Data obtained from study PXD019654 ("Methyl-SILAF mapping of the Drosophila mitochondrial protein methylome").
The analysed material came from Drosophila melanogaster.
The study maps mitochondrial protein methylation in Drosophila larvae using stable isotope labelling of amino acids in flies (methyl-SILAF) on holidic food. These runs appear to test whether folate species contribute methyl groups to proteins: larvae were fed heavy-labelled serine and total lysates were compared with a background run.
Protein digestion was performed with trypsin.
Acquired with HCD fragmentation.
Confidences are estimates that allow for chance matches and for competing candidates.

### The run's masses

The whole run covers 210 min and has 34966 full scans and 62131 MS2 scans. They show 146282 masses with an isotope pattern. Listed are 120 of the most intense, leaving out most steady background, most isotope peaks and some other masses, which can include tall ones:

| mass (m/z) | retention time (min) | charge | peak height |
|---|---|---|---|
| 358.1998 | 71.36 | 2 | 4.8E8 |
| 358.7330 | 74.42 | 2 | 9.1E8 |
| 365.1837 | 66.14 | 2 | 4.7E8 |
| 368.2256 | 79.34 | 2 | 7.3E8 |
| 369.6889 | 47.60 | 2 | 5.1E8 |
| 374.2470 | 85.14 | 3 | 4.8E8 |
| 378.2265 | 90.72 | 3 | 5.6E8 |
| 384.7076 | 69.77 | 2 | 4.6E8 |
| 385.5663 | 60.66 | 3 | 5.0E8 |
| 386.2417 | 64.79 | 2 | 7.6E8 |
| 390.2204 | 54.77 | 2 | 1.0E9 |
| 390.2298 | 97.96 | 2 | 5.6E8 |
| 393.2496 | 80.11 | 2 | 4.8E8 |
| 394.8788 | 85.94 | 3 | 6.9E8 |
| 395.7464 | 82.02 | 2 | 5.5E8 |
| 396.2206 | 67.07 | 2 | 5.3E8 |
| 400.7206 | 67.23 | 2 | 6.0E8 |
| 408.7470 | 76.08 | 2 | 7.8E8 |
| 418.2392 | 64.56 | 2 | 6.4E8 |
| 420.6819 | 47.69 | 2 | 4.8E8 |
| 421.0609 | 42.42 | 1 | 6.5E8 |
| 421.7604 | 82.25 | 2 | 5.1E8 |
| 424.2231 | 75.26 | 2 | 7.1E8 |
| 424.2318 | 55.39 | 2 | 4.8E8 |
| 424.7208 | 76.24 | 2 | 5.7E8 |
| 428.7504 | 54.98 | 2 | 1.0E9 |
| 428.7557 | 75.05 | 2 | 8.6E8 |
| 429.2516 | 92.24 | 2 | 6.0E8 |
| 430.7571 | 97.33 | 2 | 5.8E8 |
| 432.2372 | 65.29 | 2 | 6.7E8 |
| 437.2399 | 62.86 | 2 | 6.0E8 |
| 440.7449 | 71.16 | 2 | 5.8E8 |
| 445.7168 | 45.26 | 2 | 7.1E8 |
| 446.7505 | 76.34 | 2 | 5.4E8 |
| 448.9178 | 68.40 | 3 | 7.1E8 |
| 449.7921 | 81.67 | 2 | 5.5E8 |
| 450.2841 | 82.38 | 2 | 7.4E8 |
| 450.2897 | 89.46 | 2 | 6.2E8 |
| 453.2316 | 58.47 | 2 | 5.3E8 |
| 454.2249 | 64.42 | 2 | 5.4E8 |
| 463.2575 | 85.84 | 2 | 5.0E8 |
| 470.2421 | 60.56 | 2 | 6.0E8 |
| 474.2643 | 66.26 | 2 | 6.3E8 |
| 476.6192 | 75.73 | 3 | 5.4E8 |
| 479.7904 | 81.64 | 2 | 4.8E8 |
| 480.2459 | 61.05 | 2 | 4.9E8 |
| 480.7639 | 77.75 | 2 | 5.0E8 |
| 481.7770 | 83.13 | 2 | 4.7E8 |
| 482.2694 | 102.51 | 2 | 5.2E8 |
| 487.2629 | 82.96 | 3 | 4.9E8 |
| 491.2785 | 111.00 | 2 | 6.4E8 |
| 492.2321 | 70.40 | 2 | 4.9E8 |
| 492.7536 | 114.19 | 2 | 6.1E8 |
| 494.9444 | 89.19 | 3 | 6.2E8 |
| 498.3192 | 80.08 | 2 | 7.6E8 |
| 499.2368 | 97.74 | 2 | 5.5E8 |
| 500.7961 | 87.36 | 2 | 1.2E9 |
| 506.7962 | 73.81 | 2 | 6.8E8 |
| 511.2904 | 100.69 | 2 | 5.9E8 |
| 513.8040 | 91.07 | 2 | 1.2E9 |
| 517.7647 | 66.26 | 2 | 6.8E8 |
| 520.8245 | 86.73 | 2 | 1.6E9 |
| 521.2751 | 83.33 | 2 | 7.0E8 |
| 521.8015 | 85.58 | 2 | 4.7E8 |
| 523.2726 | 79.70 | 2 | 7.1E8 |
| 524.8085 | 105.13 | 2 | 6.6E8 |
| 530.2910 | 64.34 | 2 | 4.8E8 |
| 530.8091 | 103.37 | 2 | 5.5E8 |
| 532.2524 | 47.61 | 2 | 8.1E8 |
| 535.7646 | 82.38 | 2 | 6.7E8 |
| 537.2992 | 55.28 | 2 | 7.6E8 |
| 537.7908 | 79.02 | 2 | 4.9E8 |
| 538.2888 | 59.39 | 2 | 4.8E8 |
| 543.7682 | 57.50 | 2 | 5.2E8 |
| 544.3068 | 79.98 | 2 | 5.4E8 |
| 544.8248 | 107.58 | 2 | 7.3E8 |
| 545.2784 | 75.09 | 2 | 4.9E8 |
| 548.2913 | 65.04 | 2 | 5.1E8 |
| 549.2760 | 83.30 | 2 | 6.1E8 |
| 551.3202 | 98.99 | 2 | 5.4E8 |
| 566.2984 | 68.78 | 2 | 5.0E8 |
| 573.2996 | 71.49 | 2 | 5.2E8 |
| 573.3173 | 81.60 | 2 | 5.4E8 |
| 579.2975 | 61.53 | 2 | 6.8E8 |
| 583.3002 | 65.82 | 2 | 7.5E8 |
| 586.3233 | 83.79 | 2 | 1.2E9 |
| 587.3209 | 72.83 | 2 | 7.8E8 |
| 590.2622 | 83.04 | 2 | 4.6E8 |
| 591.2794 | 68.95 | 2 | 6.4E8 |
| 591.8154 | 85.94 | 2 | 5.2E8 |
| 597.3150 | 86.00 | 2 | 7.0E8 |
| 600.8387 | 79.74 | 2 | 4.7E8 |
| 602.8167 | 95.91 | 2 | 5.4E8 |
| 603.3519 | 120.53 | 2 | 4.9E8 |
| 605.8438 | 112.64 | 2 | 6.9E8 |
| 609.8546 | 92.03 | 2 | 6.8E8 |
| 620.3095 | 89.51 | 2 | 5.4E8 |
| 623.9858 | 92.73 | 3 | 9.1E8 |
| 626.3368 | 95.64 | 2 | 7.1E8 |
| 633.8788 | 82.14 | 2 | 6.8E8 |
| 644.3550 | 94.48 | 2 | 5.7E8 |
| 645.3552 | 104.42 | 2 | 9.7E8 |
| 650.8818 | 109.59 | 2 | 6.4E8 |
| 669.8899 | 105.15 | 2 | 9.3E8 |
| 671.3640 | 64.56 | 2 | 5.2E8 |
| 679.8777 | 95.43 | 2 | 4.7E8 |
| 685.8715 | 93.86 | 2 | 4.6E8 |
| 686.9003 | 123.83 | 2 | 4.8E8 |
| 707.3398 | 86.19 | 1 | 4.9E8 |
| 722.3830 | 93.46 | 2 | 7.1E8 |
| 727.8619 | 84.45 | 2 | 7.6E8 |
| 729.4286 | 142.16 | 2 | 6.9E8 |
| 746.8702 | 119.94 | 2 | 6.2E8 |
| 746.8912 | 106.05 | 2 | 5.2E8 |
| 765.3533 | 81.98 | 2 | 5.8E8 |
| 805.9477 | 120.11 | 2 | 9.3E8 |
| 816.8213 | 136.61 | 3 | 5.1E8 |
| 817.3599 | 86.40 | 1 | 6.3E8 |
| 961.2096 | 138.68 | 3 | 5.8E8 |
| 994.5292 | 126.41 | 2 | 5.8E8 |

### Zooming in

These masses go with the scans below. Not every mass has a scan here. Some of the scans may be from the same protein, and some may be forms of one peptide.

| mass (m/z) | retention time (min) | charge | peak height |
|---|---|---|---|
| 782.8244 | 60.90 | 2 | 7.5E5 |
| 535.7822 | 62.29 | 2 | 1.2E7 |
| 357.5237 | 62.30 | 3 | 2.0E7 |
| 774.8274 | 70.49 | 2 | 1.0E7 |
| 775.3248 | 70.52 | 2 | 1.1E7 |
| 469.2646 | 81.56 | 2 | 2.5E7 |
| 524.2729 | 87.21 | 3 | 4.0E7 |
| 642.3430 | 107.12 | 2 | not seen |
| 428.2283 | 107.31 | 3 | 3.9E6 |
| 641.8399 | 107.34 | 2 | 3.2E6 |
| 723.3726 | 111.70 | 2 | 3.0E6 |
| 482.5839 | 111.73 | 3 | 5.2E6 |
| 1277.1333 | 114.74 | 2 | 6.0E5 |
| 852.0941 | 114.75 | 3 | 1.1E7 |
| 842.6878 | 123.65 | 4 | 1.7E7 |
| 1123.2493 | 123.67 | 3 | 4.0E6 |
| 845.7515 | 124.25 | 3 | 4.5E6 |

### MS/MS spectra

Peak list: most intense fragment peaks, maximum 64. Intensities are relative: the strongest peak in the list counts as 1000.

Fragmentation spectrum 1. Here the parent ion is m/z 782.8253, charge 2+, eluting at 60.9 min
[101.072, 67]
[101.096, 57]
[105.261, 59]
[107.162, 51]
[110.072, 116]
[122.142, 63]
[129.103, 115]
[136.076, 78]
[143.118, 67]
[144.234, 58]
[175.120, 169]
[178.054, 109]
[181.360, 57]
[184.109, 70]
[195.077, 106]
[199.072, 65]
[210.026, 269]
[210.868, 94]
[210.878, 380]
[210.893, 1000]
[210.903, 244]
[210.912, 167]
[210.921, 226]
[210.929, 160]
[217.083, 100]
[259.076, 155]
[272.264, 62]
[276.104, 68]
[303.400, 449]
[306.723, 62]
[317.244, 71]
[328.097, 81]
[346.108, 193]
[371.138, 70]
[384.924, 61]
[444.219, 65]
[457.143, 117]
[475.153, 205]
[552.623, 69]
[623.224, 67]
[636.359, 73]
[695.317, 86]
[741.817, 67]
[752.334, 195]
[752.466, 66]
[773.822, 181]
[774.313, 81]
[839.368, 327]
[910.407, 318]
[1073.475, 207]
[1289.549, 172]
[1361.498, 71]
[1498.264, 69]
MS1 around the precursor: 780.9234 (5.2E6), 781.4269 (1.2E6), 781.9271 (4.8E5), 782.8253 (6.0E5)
Best candidate: QM[+15.9949]SEYASGSNGFDR
Conf.: firm
Source protein: CG16985 protein (BcDNA:RE30174, Q9VZZ6)
Annotation:
a1: 101.072
Y immonium: 136.076
y1: 175.120
b2-17: 259.076
b2: 276.104
b3-17: 346.108
b4-17: 475.153
y6: 695.317
y7: 752.334
prec-18(2+): 773.822
prec-17(2+): 774.313
y8: 839.368
y9: 910.407
y10: 1073.475
y12: 1289.549

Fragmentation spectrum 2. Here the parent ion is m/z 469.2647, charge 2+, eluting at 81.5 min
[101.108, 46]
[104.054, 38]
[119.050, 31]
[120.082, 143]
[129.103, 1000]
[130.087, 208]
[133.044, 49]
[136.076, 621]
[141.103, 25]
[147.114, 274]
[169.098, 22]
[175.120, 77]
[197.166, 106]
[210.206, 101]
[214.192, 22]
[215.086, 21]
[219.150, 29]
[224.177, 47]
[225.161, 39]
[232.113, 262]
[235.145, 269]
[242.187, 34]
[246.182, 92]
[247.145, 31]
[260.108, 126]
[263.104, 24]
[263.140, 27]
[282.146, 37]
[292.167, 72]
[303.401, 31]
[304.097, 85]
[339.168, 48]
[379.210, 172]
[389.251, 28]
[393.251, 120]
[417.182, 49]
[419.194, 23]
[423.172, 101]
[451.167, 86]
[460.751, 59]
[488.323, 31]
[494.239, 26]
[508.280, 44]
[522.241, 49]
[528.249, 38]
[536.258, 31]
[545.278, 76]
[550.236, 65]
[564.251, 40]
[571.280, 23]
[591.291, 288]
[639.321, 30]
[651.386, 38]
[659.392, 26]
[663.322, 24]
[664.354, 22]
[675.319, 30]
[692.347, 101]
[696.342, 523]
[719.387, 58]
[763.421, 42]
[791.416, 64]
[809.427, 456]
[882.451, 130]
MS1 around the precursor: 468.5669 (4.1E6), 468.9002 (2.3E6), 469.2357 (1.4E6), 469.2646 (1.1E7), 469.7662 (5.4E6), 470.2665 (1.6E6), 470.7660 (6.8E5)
Best candidate: KLGMDFVK
Conf.: firm
Source protein: CG16985 protein (BcDNA:RE30174, Q9VZZ6)
Annotation:
a1: 101.108
M immonium: 104.054
F immonium: 120.082
y1-18: 129.103
y1-17: 130.087
y1: 147.114
a2: 214.192
b2-18: 224.177
b2-17: 225.161
b2: 242.187
y2: 246.182
internal GMD: 304.097
y3: 393.251
internal LGMD: 417.182
internal GMDF: 451.167
prec-17(2+): 460.751
y4: 508.280
b5-17: 528.249
b5: 545.278
y5: 639.321
a6: 664.354
b6-17: 675.319
b6: 692.347
y6: 696.342
a7: 763.421
b7: 791.416
y7: 809.427
Probably mixed in: YVC[+57.0215]VYKPDGFR [z=3] - y1 175.120, b2 263.140, y3 379.210, b3 423.172, y4 494.239, b4 522.241, y5 591.291, y6 719.387, y7 882.451

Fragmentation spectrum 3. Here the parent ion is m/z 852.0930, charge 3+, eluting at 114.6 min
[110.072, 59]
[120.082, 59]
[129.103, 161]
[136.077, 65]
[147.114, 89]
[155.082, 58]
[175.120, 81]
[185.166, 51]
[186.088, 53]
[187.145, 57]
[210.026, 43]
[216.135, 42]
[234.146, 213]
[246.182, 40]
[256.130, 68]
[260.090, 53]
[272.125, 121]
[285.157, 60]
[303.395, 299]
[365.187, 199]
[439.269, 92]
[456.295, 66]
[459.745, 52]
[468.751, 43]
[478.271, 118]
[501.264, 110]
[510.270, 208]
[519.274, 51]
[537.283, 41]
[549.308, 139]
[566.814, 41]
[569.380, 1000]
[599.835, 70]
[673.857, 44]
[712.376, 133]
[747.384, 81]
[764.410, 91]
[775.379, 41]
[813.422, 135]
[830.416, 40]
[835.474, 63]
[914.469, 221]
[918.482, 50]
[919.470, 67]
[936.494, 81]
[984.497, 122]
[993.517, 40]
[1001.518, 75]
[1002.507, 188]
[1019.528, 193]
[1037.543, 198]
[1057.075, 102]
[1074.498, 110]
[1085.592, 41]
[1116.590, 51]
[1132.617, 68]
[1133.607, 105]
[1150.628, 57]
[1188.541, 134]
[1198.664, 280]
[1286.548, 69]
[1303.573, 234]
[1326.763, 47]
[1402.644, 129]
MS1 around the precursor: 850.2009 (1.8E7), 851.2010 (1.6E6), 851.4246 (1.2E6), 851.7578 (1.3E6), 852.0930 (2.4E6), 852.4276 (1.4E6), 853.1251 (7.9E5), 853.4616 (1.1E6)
Best candidate: QGTLHGGLTATIVDNC[+57.0215]TTYALMSK isolated at M+2
Conf.: firm
Source protein: CG16985 protein (BcDNA:RE30174, Q9VZZ6)
Annotation:
H immonium: 110.072
y1-18: 129.103
Y immonium: 136.077
y1: 147.114
b2: 186.088
y2-18: 216.135
y2: 234.146
y3: 365.187
b10-18(2+): 459.745
b10(2+): 468.751
y4: 478.271
b11-18(2+): 510.270
b11(2+): 519.274
b5: 537.283
y5: 549.308
b12-18(2+): 566.814
b14-18(2+): 673.857
y6: 712.376
b8-17: 747.384
b8: 764.410
y7: 813.422
y8: 914.469
b10-18: 918.482
b10-17: 919.470
b10: 936.494
b11-18: 1019.528
b11: 1037.543
y9: 1074.498
b12-18: 1132.617
b12-17: 1133.607
b12: 1150.628
y10: 1188.541
y11-17: 1286.548
y11: 1303.573
y12: 1402.644

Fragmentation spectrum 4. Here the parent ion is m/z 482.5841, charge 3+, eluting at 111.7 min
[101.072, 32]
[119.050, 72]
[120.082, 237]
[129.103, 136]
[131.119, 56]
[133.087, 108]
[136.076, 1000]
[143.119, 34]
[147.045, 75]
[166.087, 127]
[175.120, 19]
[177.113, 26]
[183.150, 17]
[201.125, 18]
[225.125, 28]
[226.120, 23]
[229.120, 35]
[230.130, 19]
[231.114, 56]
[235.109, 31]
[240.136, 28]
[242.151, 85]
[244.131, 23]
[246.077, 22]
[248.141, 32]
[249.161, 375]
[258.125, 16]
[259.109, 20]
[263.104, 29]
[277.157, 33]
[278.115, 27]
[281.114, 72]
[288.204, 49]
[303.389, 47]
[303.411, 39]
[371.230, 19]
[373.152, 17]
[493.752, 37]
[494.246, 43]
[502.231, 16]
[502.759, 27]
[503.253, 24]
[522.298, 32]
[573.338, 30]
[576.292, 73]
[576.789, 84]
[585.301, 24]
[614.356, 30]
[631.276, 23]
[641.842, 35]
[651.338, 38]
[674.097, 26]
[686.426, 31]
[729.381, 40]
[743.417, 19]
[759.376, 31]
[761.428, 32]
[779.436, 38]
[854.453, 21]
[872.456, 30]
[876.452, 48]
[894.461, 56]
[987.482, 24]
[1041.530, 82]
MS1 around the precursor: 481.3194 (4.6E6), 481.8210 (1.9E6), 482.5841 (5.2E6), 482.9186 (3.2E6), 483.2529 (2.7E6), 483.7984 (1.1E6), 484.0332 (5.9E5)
Best candidate: YIQFDKEKLDF
Conf.: firm
Source protein: CG16985 protein (BcDNA:RE30174, Q9VZZ6)
Annotation:
Q immonium: 101.072
F immonium: 120.082
Y immonium: 136.076
y1: 166.087
internal LD-28: 201.125
internal LD: 229.120
internal IQ: 242.151
internal DK: 244.131
a2: 249.161
y2-18: 263.104
b2: 277.157
y2: 281.114
internal EKL: 371.230
y4: 522.298
y9-18(2+): 576.292
y9-17(2+): 576.789
y9(2+): 585.301
y10(2+): 641.842
y5: 651.338
y6-18: 761.428
y6: 779.436
y7-18: 876.452
y7: 894.461
y8: 1041.530

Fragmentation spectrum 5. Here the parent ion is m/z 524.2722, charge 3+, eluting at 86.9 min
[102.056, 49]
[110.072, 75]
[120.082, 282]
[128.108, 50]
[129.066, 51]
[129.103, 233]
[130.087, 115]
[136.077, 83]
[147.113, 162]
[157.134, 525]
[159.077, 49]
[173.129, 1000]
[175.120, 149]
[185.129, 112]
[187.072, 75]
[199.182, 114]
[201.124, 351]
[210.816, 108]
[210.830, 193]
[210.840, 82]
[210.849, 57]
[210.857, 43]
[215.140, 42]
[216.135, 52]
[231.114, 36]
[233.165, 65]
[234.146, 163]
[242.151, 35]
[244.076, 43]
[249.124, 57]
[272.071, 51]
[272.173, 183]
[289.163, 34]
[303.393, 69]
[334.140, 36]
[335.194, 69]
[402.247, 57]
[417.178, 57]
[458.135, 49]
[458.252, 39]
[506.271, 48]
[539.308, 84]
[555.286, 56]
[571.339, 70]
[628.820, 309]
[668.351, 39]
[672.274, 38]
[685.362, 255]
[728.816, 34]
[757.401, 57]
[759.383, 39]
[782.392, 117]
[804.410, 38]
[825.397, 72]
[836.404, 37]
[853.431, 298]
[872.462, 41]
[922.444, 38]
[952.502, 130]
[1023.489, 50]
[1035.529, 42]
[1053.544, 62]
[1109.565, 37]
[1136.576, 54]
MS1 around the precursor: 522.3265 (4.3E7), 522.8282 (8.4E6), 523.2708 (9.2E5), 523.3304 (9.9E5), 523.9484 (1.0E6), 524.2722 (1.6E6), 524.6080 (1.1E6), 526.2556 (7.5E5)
Best candidate: AIGEFTVANEHLNR
Conf.: firm
Source protein: CG16985 protein (BcDNA:RE30174, Q9VZZ6)
Annotation:
E immonium: 102.056
H immonium: 110.072
F immonium: 120.082
a2: 157.134
y1: 175.120
b2: 185.129
b3: 242.151
y2: 289.163
internal GEF: 334.140
y3: 402.247
y4: 539.308
y5: 668.351
y6: 782.392
y7-17: 836.404
y7: 853.431
y8: 952.502
y9-18: 1035.529
y9: 1053.544

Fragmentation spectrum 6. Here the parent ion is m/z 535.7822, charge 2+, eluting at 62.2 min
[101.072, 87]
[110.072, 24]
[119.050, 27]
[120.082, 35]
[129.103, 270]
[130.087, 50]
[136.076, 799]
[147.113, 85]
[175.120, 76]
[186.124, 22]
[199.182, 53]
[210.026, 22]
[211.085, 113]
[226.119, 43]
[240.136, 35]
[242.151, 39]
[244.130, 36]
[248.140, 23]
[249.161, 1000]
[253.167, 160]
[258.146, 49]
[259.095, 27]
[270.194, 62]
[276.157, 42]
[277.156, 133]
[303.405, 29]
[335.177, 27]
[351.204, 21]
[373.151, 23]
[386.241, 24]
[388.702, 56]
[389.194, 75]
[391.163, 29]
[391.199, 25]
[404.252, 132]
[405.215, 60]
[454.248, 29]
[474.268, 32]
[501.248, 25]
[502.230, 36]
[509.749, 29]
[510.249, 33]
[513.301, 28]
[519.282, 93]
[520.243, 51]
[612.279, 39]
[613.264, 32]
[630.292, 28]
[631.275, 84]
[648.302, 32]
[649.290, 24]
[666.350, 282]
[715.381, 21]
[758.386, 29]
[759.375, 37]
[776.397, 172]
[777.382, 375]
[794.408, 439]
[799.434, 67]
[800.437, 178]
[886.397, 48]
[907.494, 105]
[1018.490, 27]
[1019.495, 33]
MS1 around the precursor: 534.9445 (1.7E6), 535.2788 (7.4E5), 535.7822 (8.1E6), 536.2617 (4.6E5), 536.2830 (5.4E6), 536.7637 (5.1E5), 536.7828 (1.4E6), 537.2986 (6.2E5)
Compared with scan 4, the neutral mass is about 375.18 Da lighter. Shared peaks include that scan's b2. Moved by the same mass: scan 4's y4 to 147.113 (y1 here), y5 to 276.157 (y2 here), y6 to 404.252 (y3 here), y7 to 519.282 (y4 here), y8 to 666.350 (y5 here).
Best candidate: YIQFDKEK
Conf.: firm
Source protein: CG16985 protein (BcDNA:RE30174, Q9VZZ6)
Annotation:
Q immonium: 101.072
F immonium: 120.082
y1-18: 129.103
y1-17: 130.087
Y immonium: 136.076
y1: 147.113
internal IQ: 242.151
internal DK: 244.130
a2: 249.161
y2-18: 258.146
y2: 276.157
b2: 277.156
y3-18: 386.241
y6-18(2+): 388.702
internal QFD: 391.163
internal FDK: 391.199
y3: 404.252
b3: 405.215
y7(2+): 454.248
y4: 519.282
internal FDKE: 520.243
y5: 666.350
y6-18: 776.397
y6: 794.408
y7: 907.494

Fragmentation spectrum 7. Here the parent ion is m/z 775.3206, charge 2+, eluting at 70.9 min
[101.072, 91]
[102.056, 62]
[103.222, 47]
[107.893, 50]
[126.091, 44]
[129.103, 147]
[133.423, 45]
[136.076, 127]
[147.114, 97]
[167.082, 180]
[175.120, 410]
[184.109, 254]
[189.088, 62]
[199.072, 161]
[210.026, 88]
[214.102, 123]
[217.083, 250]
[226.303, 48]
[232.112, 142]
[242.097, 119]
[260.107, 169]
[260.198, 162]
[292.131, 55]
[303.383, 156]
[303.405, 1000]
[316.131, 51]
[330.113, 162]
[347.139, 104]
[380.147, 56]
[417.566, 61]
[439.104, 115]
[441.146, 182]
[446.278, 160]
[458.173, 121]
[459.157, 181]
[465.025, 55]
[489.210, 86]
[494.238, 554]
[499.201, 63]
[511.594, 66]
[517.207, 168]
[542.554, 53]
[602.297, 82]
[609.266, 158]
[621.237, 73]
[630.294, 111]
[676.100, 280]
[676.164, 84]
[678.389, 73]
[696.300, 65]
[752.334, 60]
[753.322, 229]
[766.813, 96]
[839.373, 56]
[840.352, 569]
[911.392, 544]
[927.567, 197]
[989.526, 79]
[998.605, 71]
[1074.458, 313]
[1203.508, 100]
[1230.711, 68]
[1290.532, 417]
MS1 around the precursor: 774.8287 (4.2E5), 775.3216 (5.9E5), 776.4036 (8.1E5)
Best candidate: QMSEYASGSN[+0.9840]GFDR
Conf.: firm
Source protein: CG16985 protein (BcDNA:RE30174, Q9VZZ6)
Annotation:
a1: 101.072
E immonium: 102.056
Y immonium: 136.076
y1: 175.120
internal SE-28: 189.088
internal SE-18: 199.072
internal SE: 217.083
a2: 232.112
b2-18: 242.097
b2: 260.107
b3-17: 330.113
b3: 347.139
internal SEY: 380.147
b4-18: 458.173
b4-17: 459.157
y4: 494.238
y5: 609.266
b5-18: 621.237
y6: 696.300
y7: 753.322
prec-17(2+): 766.813
y8: 840.352
y9: 911.392
y10: 1074.458
y11: 1203.508
y12: 1290.532

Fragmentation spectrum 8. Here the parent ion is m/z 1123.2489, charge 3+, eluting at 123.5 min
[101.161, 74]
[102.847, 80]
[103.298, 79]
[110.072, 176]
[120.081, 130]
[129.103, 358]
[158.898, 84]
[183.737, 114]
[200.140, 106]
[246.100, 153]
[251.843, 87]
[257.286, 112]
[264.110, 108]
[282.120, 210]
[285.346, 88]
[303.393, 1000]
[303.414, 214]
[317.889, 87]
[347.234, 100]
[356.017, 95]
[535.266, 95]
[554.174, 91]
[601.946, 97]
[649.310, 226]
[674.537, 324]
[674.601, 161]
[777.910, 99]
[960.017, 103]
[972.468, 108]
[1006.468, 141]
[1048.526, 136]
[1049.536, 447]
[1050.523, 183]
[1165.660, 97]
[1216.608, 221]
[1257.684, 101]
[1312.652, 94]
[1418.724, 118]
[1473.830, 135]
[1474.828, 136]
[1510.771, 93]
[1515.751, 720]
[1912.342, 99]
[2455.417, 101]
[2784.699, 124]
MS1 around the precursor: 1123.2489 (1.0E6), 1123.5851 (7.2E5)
Best candidate: GSHPGVTANLNVSYIAAAKPGELIEIDC[+57.0215]NTVR isolated at M+1
Conf.: tentative
Source protein: CG16985 protein (BcDNA:RE30174, Q9VZZ6), if the peptide is right
Annotation:
H immonium: 110.072
b3-18: 264.110
b3: 282.120
b6: 535.266
y5: 649.310
y8: 1006.468
b11: 1048.526
b11 M+1: 1049.536
b13-18: 1216.608
b15: 1510.771
y13: 1515.751

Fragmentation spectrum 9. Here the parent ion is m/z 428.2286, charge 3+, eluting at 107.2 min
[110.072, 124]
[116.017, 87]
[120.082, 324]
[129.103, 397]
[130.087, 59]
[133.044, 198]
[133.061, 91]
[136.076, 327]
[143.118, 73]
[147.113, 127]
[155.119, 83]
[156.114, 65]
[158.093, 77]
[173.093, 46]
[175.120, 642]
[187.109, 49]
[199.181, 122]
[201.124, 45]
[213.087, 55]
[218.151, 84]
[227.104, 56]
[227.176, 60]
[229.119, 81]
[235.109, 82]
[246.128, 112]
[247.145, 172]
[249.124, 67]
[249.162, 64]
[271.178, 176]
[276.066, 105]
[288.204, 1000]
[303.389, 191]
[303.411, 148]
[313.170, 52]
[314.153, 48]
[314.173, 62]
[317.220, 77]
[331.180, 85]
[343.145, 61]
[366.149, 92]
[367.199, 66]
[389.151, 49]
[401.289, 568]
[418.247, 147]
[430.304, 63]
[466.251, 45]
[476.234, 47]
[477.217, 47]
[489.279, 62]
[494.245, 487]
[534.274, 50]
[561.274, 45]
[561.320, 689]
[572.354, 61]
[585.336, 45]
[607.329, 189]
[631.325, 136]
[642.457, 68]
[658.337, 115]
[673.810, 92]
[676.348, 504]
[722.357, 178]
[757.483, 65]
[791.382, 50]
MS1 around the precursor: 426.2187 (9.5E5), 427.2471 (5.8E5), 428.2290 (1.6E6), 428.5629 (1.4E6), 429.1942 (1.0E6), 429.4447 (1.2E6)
Best candidate: KMAYLDC[+57.0215]ILR
Conf.: firm
Source protein: CG16985 protein (BcDNA:RE30174, Q9VZZ6)
Annotation:
C(cam) immonium: 133.044
Y immonium: 136.076
y1-17: 158.093
y1: 175.120
internal IL-28: 199.181
internal LD-28: 201.124
internal IL: 227.176
internal LD: 229.119
internal AY: 235.109
y2-17: 271.178
internal DC[+57.0215]: 276.066
y2: 288.204
b3-18: 313.170
b3-17: 314.153
b3: 331.180
internal MAY: 366.149
internal LDC[+57.0215]: 389.151
y3: 401.289
a4: 466.251
b4-18: 476.234
b4-17: 477.217
b4: 494.245
y4: 561.320
b5: 607.329
y5-18: 658.337
y5: 676.348
b6: 722.357

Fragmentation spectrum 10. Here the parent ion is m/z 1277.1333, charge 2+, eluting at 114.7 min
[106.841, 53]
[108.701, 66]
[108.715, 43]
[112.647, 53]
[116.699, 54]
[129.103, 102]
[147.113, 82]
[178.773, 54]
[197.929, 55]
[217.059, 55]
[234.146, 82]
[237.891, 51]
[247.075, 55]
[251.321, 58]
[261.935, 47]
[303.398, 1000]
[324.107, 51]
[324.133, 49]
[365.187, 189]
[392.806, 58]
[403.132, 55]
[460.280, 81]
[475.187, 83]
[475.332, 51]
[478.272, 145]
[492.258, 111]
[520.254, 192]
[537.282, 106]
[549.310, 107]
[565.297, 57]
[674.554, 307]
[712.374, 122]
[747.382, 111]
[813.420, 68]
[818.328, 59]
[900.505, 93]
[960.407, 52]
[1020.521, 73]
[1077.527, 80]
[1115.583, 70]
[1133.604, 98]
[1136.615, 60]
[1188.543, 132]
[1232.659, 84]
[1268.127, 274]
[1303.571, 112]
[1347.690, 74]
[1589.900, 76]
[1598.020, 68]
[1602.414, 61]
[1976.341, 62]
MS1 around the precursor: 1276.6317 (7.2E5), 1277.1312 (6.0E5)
Best candidate: QGTLHGGLTATIVDNC[+57.0215]TTYALMSK isolated at M+1
Conf.: good
Source protein: CG16985 protein (BcDNA:RE30174, Q9VZZ6)
Annotation:
y1-18: 129.103
y1: 147.113
y2: 234.146
y3: 365.187
y4: 478.272
b5-17: 520.254
b5: 537.282
y5: 549.310
y6: 712.374
b8-17: 747.382
y7: 813.420
b11-17: 1020.521
b12-17: 1133.604
y10: 1188.543
b13-17: 1232.659
prec-17(2+): 1268.127
y11: 1303.571
b14-17: 1347.690

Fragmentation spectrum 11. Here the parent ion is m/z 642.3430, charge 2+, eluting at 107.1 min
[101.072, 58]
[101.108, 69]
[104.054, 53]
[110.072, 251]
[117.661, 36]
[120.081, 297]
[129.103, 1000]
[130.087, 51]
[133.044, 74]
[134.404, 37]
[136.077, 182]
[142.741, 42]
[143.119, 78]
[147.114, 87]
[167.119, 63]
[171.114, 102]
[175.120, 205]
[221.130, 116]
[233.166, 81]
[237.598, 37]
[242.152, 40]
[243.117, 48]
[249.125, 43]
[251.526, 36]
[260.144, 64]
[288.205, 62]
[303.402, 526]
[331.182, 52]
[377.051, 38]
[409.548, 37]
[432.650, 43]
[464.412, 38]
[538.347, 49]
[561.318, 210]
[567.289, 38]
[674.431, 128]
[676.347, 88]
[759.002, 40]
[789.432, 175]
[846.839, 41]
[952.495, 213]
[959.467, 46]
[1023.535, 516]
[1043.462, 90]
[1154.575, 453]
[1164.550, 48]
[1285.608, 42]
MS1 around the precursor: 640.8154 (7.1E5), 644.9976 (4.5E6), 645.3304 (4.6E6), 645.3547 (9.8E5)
Best candidate: KMAYLDC[+57.0215]ILR isolated at M+1
Conf.: firm
Source protein: CG16985 protein (BcDNA:RE30174, Q9VZZ6)
Annotation:
a1: 101.108
M immonium: 104.054
C(cam) immonium: 133.044
Y immonium: 136.077
y1: 175.120
b2-17: 243.117
b2: 260.144
y2: 288.205
b3: 331.182
y4: 561.318
y5: 676.347
y6: 789.432
y7: 952.495
y8: 1023.535
y9: 1154.575

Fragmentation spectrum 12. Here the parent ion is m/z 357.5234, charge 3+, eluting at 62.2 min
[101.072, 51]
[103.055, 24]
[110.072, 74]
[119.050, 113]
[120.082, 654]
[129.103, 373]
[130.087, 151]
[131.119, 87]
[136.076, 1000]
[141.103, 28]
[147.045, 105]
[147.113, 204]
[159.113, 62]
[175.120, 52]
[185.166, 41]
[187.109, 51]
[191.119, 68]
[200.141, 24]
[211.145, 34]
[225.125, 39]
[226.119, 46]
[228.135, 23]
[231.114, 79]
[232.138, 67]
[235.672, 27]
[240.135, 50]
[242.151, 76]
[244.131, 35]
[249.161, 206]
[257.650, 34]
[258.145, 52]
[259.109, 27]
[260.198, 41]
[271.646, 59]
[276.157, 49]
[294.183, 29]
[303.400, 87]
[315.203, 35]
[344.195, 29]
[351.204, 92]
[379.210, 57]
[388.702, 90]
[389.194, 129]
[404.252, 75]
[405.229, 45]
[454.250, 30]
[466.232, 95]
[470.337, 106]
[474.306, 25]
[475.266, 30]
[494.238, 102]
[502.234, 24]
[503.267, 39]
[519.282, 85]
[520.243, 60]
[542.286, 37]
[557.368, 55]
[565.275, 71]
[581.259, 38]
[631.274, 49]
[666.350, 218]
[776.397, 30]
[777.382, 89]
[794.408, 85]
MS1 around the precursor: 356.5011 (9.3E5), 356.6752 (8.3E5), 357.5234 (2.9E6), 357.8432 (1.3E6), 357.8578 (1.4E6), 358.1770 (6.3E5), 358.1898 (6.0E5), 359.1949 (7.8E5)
Same neutral mass as scan 6, at another charge and at about the same time. The peaks in common include that scan's y1, y2, y3, y4, y5, y6 and y7(2+).
Best candidate: YIQFDKEK
Conf.: firm
Source protein: CG16985 protein (BcDNA:RE30174, Q9VZZ6)
Annotation:
Q immonium: 101.072
F immonium: 120.082
y1-18: 129.103
y1-17: 130.087
Y immonium: 136.076
y1: 147.113
internal IQ: 242.151
internal DK: 244.131
a2: 249.161
y2-18: 258.145
y2: 276.157
y6-18(2+): 388.702
y6-17(2+): 389.194
y3: 404.252
y7(2+): 454.250
y4: 519.282
internal FDKE: 520.243
y5: 666.350
y6-18: 776.397
y6: 794.408

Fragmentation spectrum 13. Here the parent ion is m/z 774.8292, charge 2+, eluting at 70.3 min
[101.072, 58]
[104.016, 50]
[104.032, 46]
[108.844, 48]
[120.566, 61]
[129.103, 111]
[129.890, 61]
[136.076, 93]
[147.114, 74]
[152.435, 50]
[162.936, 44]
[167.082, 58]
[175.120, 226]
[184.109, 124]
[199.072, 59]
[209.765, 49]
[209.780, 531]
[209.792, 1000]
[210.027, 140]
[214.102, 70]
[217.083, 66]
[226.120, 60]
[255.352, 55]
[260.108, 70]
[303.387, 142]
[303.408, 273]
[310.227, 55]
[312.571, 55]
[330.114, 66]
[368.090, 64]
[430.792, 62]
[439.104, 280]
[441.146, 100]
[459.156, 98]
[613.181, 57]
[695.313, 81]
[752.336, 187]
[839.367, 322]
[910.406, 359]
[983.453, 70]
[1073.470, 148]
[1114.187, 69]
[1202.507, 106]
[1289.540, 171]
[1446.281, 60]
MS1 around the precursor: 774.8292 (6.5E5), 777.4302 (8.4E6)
Compared with scan 7, the neutral mass is about 0.98 Da lighter. The peaks in common include that scan's b2 and y1. Moved by the same mass: scan 7's y6 to 695.313, y7 to 752.336, y8 to 839.367, y9 to 910.406, y10 to 1073.470.
Best candidate: QMSEYASGSNGFDR
Conf.: firm
Source protein: CG16985 protein (BcDNA:RE30174, Q9VZZ6)
Annotation:
a1: 101.072
Y immonium: 136.076
y1: 175.120
b2: 260.108
b3-17: 330.114
b4-17: 459.156
y6: 695.313
y7: 752.336
y8: 839.367
y9: 910.406
y10: 1073.470
y11: 1202.507
y12: 1289.540

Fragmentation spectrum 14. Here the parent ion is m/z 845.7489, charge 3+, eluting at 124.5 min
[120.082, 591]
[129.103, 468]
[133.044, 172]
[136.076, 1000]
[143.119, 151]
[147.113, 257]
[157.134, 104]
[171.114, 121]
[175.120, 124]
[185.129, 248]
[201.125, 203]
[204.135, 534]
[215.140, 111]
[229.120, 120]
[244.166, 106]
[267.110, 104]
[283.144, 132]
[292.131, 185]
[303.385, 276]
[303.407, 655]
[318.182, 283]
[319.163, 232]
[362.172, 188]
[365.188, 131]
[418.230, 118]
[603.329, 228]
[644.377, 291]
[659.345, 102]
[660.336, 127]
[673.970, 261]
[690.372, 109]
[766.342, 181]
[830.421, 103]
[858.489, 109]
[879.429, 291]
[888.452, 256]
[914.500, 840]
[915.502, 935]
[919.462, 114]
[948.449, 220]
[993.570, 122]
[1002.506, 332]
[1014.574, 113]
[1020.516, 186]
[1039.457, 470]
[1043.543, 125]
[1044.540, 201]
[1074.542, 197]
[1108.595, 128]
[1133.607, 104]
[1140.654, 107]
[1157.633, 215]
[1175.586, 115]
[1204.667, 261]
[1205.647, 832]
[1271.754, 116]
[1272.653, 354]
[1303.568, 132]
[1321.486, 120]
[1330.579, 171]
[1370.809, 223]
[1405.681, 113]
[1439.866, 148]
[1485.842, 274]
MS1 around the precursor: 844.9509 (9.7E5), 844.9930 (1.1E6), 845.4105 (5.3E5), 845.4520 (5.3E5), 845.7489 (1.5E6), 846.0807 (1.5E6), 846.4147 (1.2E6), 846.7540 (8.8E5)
Best candidate: [-17.0265]-QGTLHGGLTATIVDNC[+57.0215]TTYALMSK
Conf.: good
Source protein: CG16985 protein (BcDNA:RE30174, Q9VZZ6)
Annotation:
y1-18: 129.103
C(cam) immonium: 133.044
Y immonium: 136.076
y1: 147.113
y3: 365.188
b9-18: 830.421
b10: 919.462
b11-18: 1002.506
b11: 1020.516
b12: 1133.607
y22-17(2+): 1175.586
y11: 1303.568

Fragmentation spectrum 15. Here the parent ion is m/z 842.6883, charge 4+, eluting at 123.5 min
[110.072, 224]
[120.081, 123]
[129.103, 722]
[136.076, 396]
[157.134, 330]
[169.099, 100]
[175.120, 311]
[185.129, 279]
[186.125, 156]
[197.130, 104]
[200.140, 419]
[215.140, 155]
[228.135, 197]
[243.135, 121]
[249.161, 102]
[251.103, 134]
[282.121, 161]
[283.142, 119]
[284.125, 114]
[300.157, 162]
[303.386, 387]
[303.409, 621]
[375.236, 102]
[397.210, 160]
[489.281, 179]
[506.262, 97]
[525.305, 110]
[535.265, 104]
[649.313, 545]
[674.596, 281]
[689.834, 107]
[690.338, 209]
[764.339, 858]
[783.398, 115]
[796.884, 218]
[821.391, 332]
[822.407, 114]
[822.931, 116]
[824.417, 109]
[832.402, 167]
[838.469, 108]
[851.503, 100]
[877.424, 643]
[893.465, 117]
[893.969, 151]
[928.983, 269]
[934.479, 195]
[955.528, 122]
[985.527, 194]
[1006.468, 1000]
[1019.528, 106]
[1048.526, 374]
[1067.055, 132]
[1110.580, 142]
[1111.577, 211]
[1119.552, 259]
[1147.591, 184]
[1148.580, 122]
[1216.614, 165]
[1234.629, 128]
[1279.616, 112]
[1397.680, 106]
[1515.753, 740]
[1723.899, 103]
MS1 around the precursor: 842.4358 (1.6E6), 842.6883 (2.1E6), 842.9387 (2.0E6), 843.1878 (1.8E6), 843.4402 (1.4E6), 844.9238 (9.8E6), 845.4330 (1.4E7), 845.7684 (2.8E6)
Best candidate: GSHPGVTANLNVSYIAAAKPGELIEIDC[+57.0215]NTVR isolated at M+1
Conf.: firm
Source protein: CG16985 protein (BcDNA:RE30174, Q9VZZ6)
Annotation:
H immonium: 110.072
Y immonium: 136.076
internal IA-28: 157.134
y1: 175.120
internal IA: 185.129
internal AK: 200.140
internal EL-28: 215.140
internal NL: 228.135
internal EL: 243.135
internal SY: 251.103
b3: 282.121
internal PGE: 284.125
internal GEL: 300.157
y3: 375.236
internal PGEL: 397.210
y4: 489.281
b6: 535.265
y5: 649.313
b14-18(2+): 690.338
y6: 764.339
b9: 821.391
y7: 877.424
y16(2+): 893.465
y16(2+) M+1: 893.969
y17(2+): 928.983
b10: 934.479
y18(2+): 985.527
y8: 1006.468
b11: 1048.526
y19(2+): 1067.055
y20(2+): 1110.580
y9: 1119.552
b12: 1147.591
b13-18: 1216.614
b13: 1234.629
b14: 1397.680
y13: 1515.753
b18: 1723.899

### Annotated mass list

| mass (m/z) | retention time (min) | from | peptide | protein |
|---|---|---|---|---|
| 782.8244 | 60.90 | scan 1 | QM[+15.9949]SEYASGSNGFDR | CG16985 protein (Q9VZZ6) |
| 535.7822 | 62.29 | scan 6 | YIQFDKEK | CG16985 protein (Q9VZZ6) |
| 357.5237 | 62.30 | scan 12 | YIQFDKEK | CG16985 protein (Q9VZZ6) |
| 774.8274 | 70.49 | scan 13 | QMSEYASGSNGFDR | CG16985 protein (Q9VZZ6) |
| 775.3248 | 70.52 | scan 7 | QMSEYASGSN[+0.9840]GFDR | CG16985 protein (Q9VZZ6) |
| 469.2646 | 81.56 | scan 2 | KLGMDFVK | CG16985 protein (Q9VZZ6) |
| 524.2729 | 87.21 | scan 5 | AIGEFTVANEHLNR | CG16985 protein (Q9VZZ6) |
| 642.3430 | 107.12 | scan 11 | KMAYLDC[+57.0215]ILR isolated at M+1 | CG16985 protein (Q9VZZ6) |
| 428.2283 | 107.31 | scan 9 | KMAYLDC[+57.0215]ILR | CG16985 protein (Q9VZZ6) |
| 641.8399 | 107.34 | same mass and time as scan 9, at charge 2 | KMAYLDC[+57.0215]ILR | CG16985 protein (Q9VZZ6) |
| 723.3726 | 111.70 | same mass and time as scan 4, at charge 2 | YIQFDKEKLDF | CG16985 protein (Q9VZZ6) |
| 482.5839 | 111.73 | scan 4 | YIQFDKEKLDF | CG16985 protein (Q9VZZ6) |
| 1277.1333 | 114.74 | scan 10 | QGTLHGGLTATIVDNC[+57.0215]TTYALMSK isolated at M+1 | CG16985 protein (Q9VZZ6) |
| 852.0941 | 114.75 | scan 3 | QGTLHGGLTATIVDNC[+57.0215]TTYALMSK isolated at M+2 | CG16985 protein (Q9VZZ6) |
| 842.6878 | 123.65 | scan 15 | GSHPGVTANLNVSYIAAAKPGELIEIDC[+57.0215]NTVR isolated at M+1 | CG16985 protein (Q9VZZ6) |
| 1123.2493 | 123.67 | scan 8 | GSHPGVTANLNVSYIAAAKPGELIEIDC[+57.0215]NTVR isolated at M+1 (uncertain) | CG16985 protein (Q9VZZ6), if the peptide is right |
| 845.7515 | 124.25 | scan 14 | [-17.0265]-QGTLHGGLTATIVDNC[+57.0215]TTYALMSK | CG16985 protein (Q9VZZ6) |

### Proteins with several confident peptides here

- Scans 1, 2, 3, 4, 5, 6, 7, 9, 10, 11, 12, 13, 14 and 15: 8 peptides of CG16985 protein (BcDNA:RE30174, Q9VZZ6). These scans cover residues 5-26, 41-110, 114-123 and 139-149 of its 149 residues. Scan 8 may belong here too.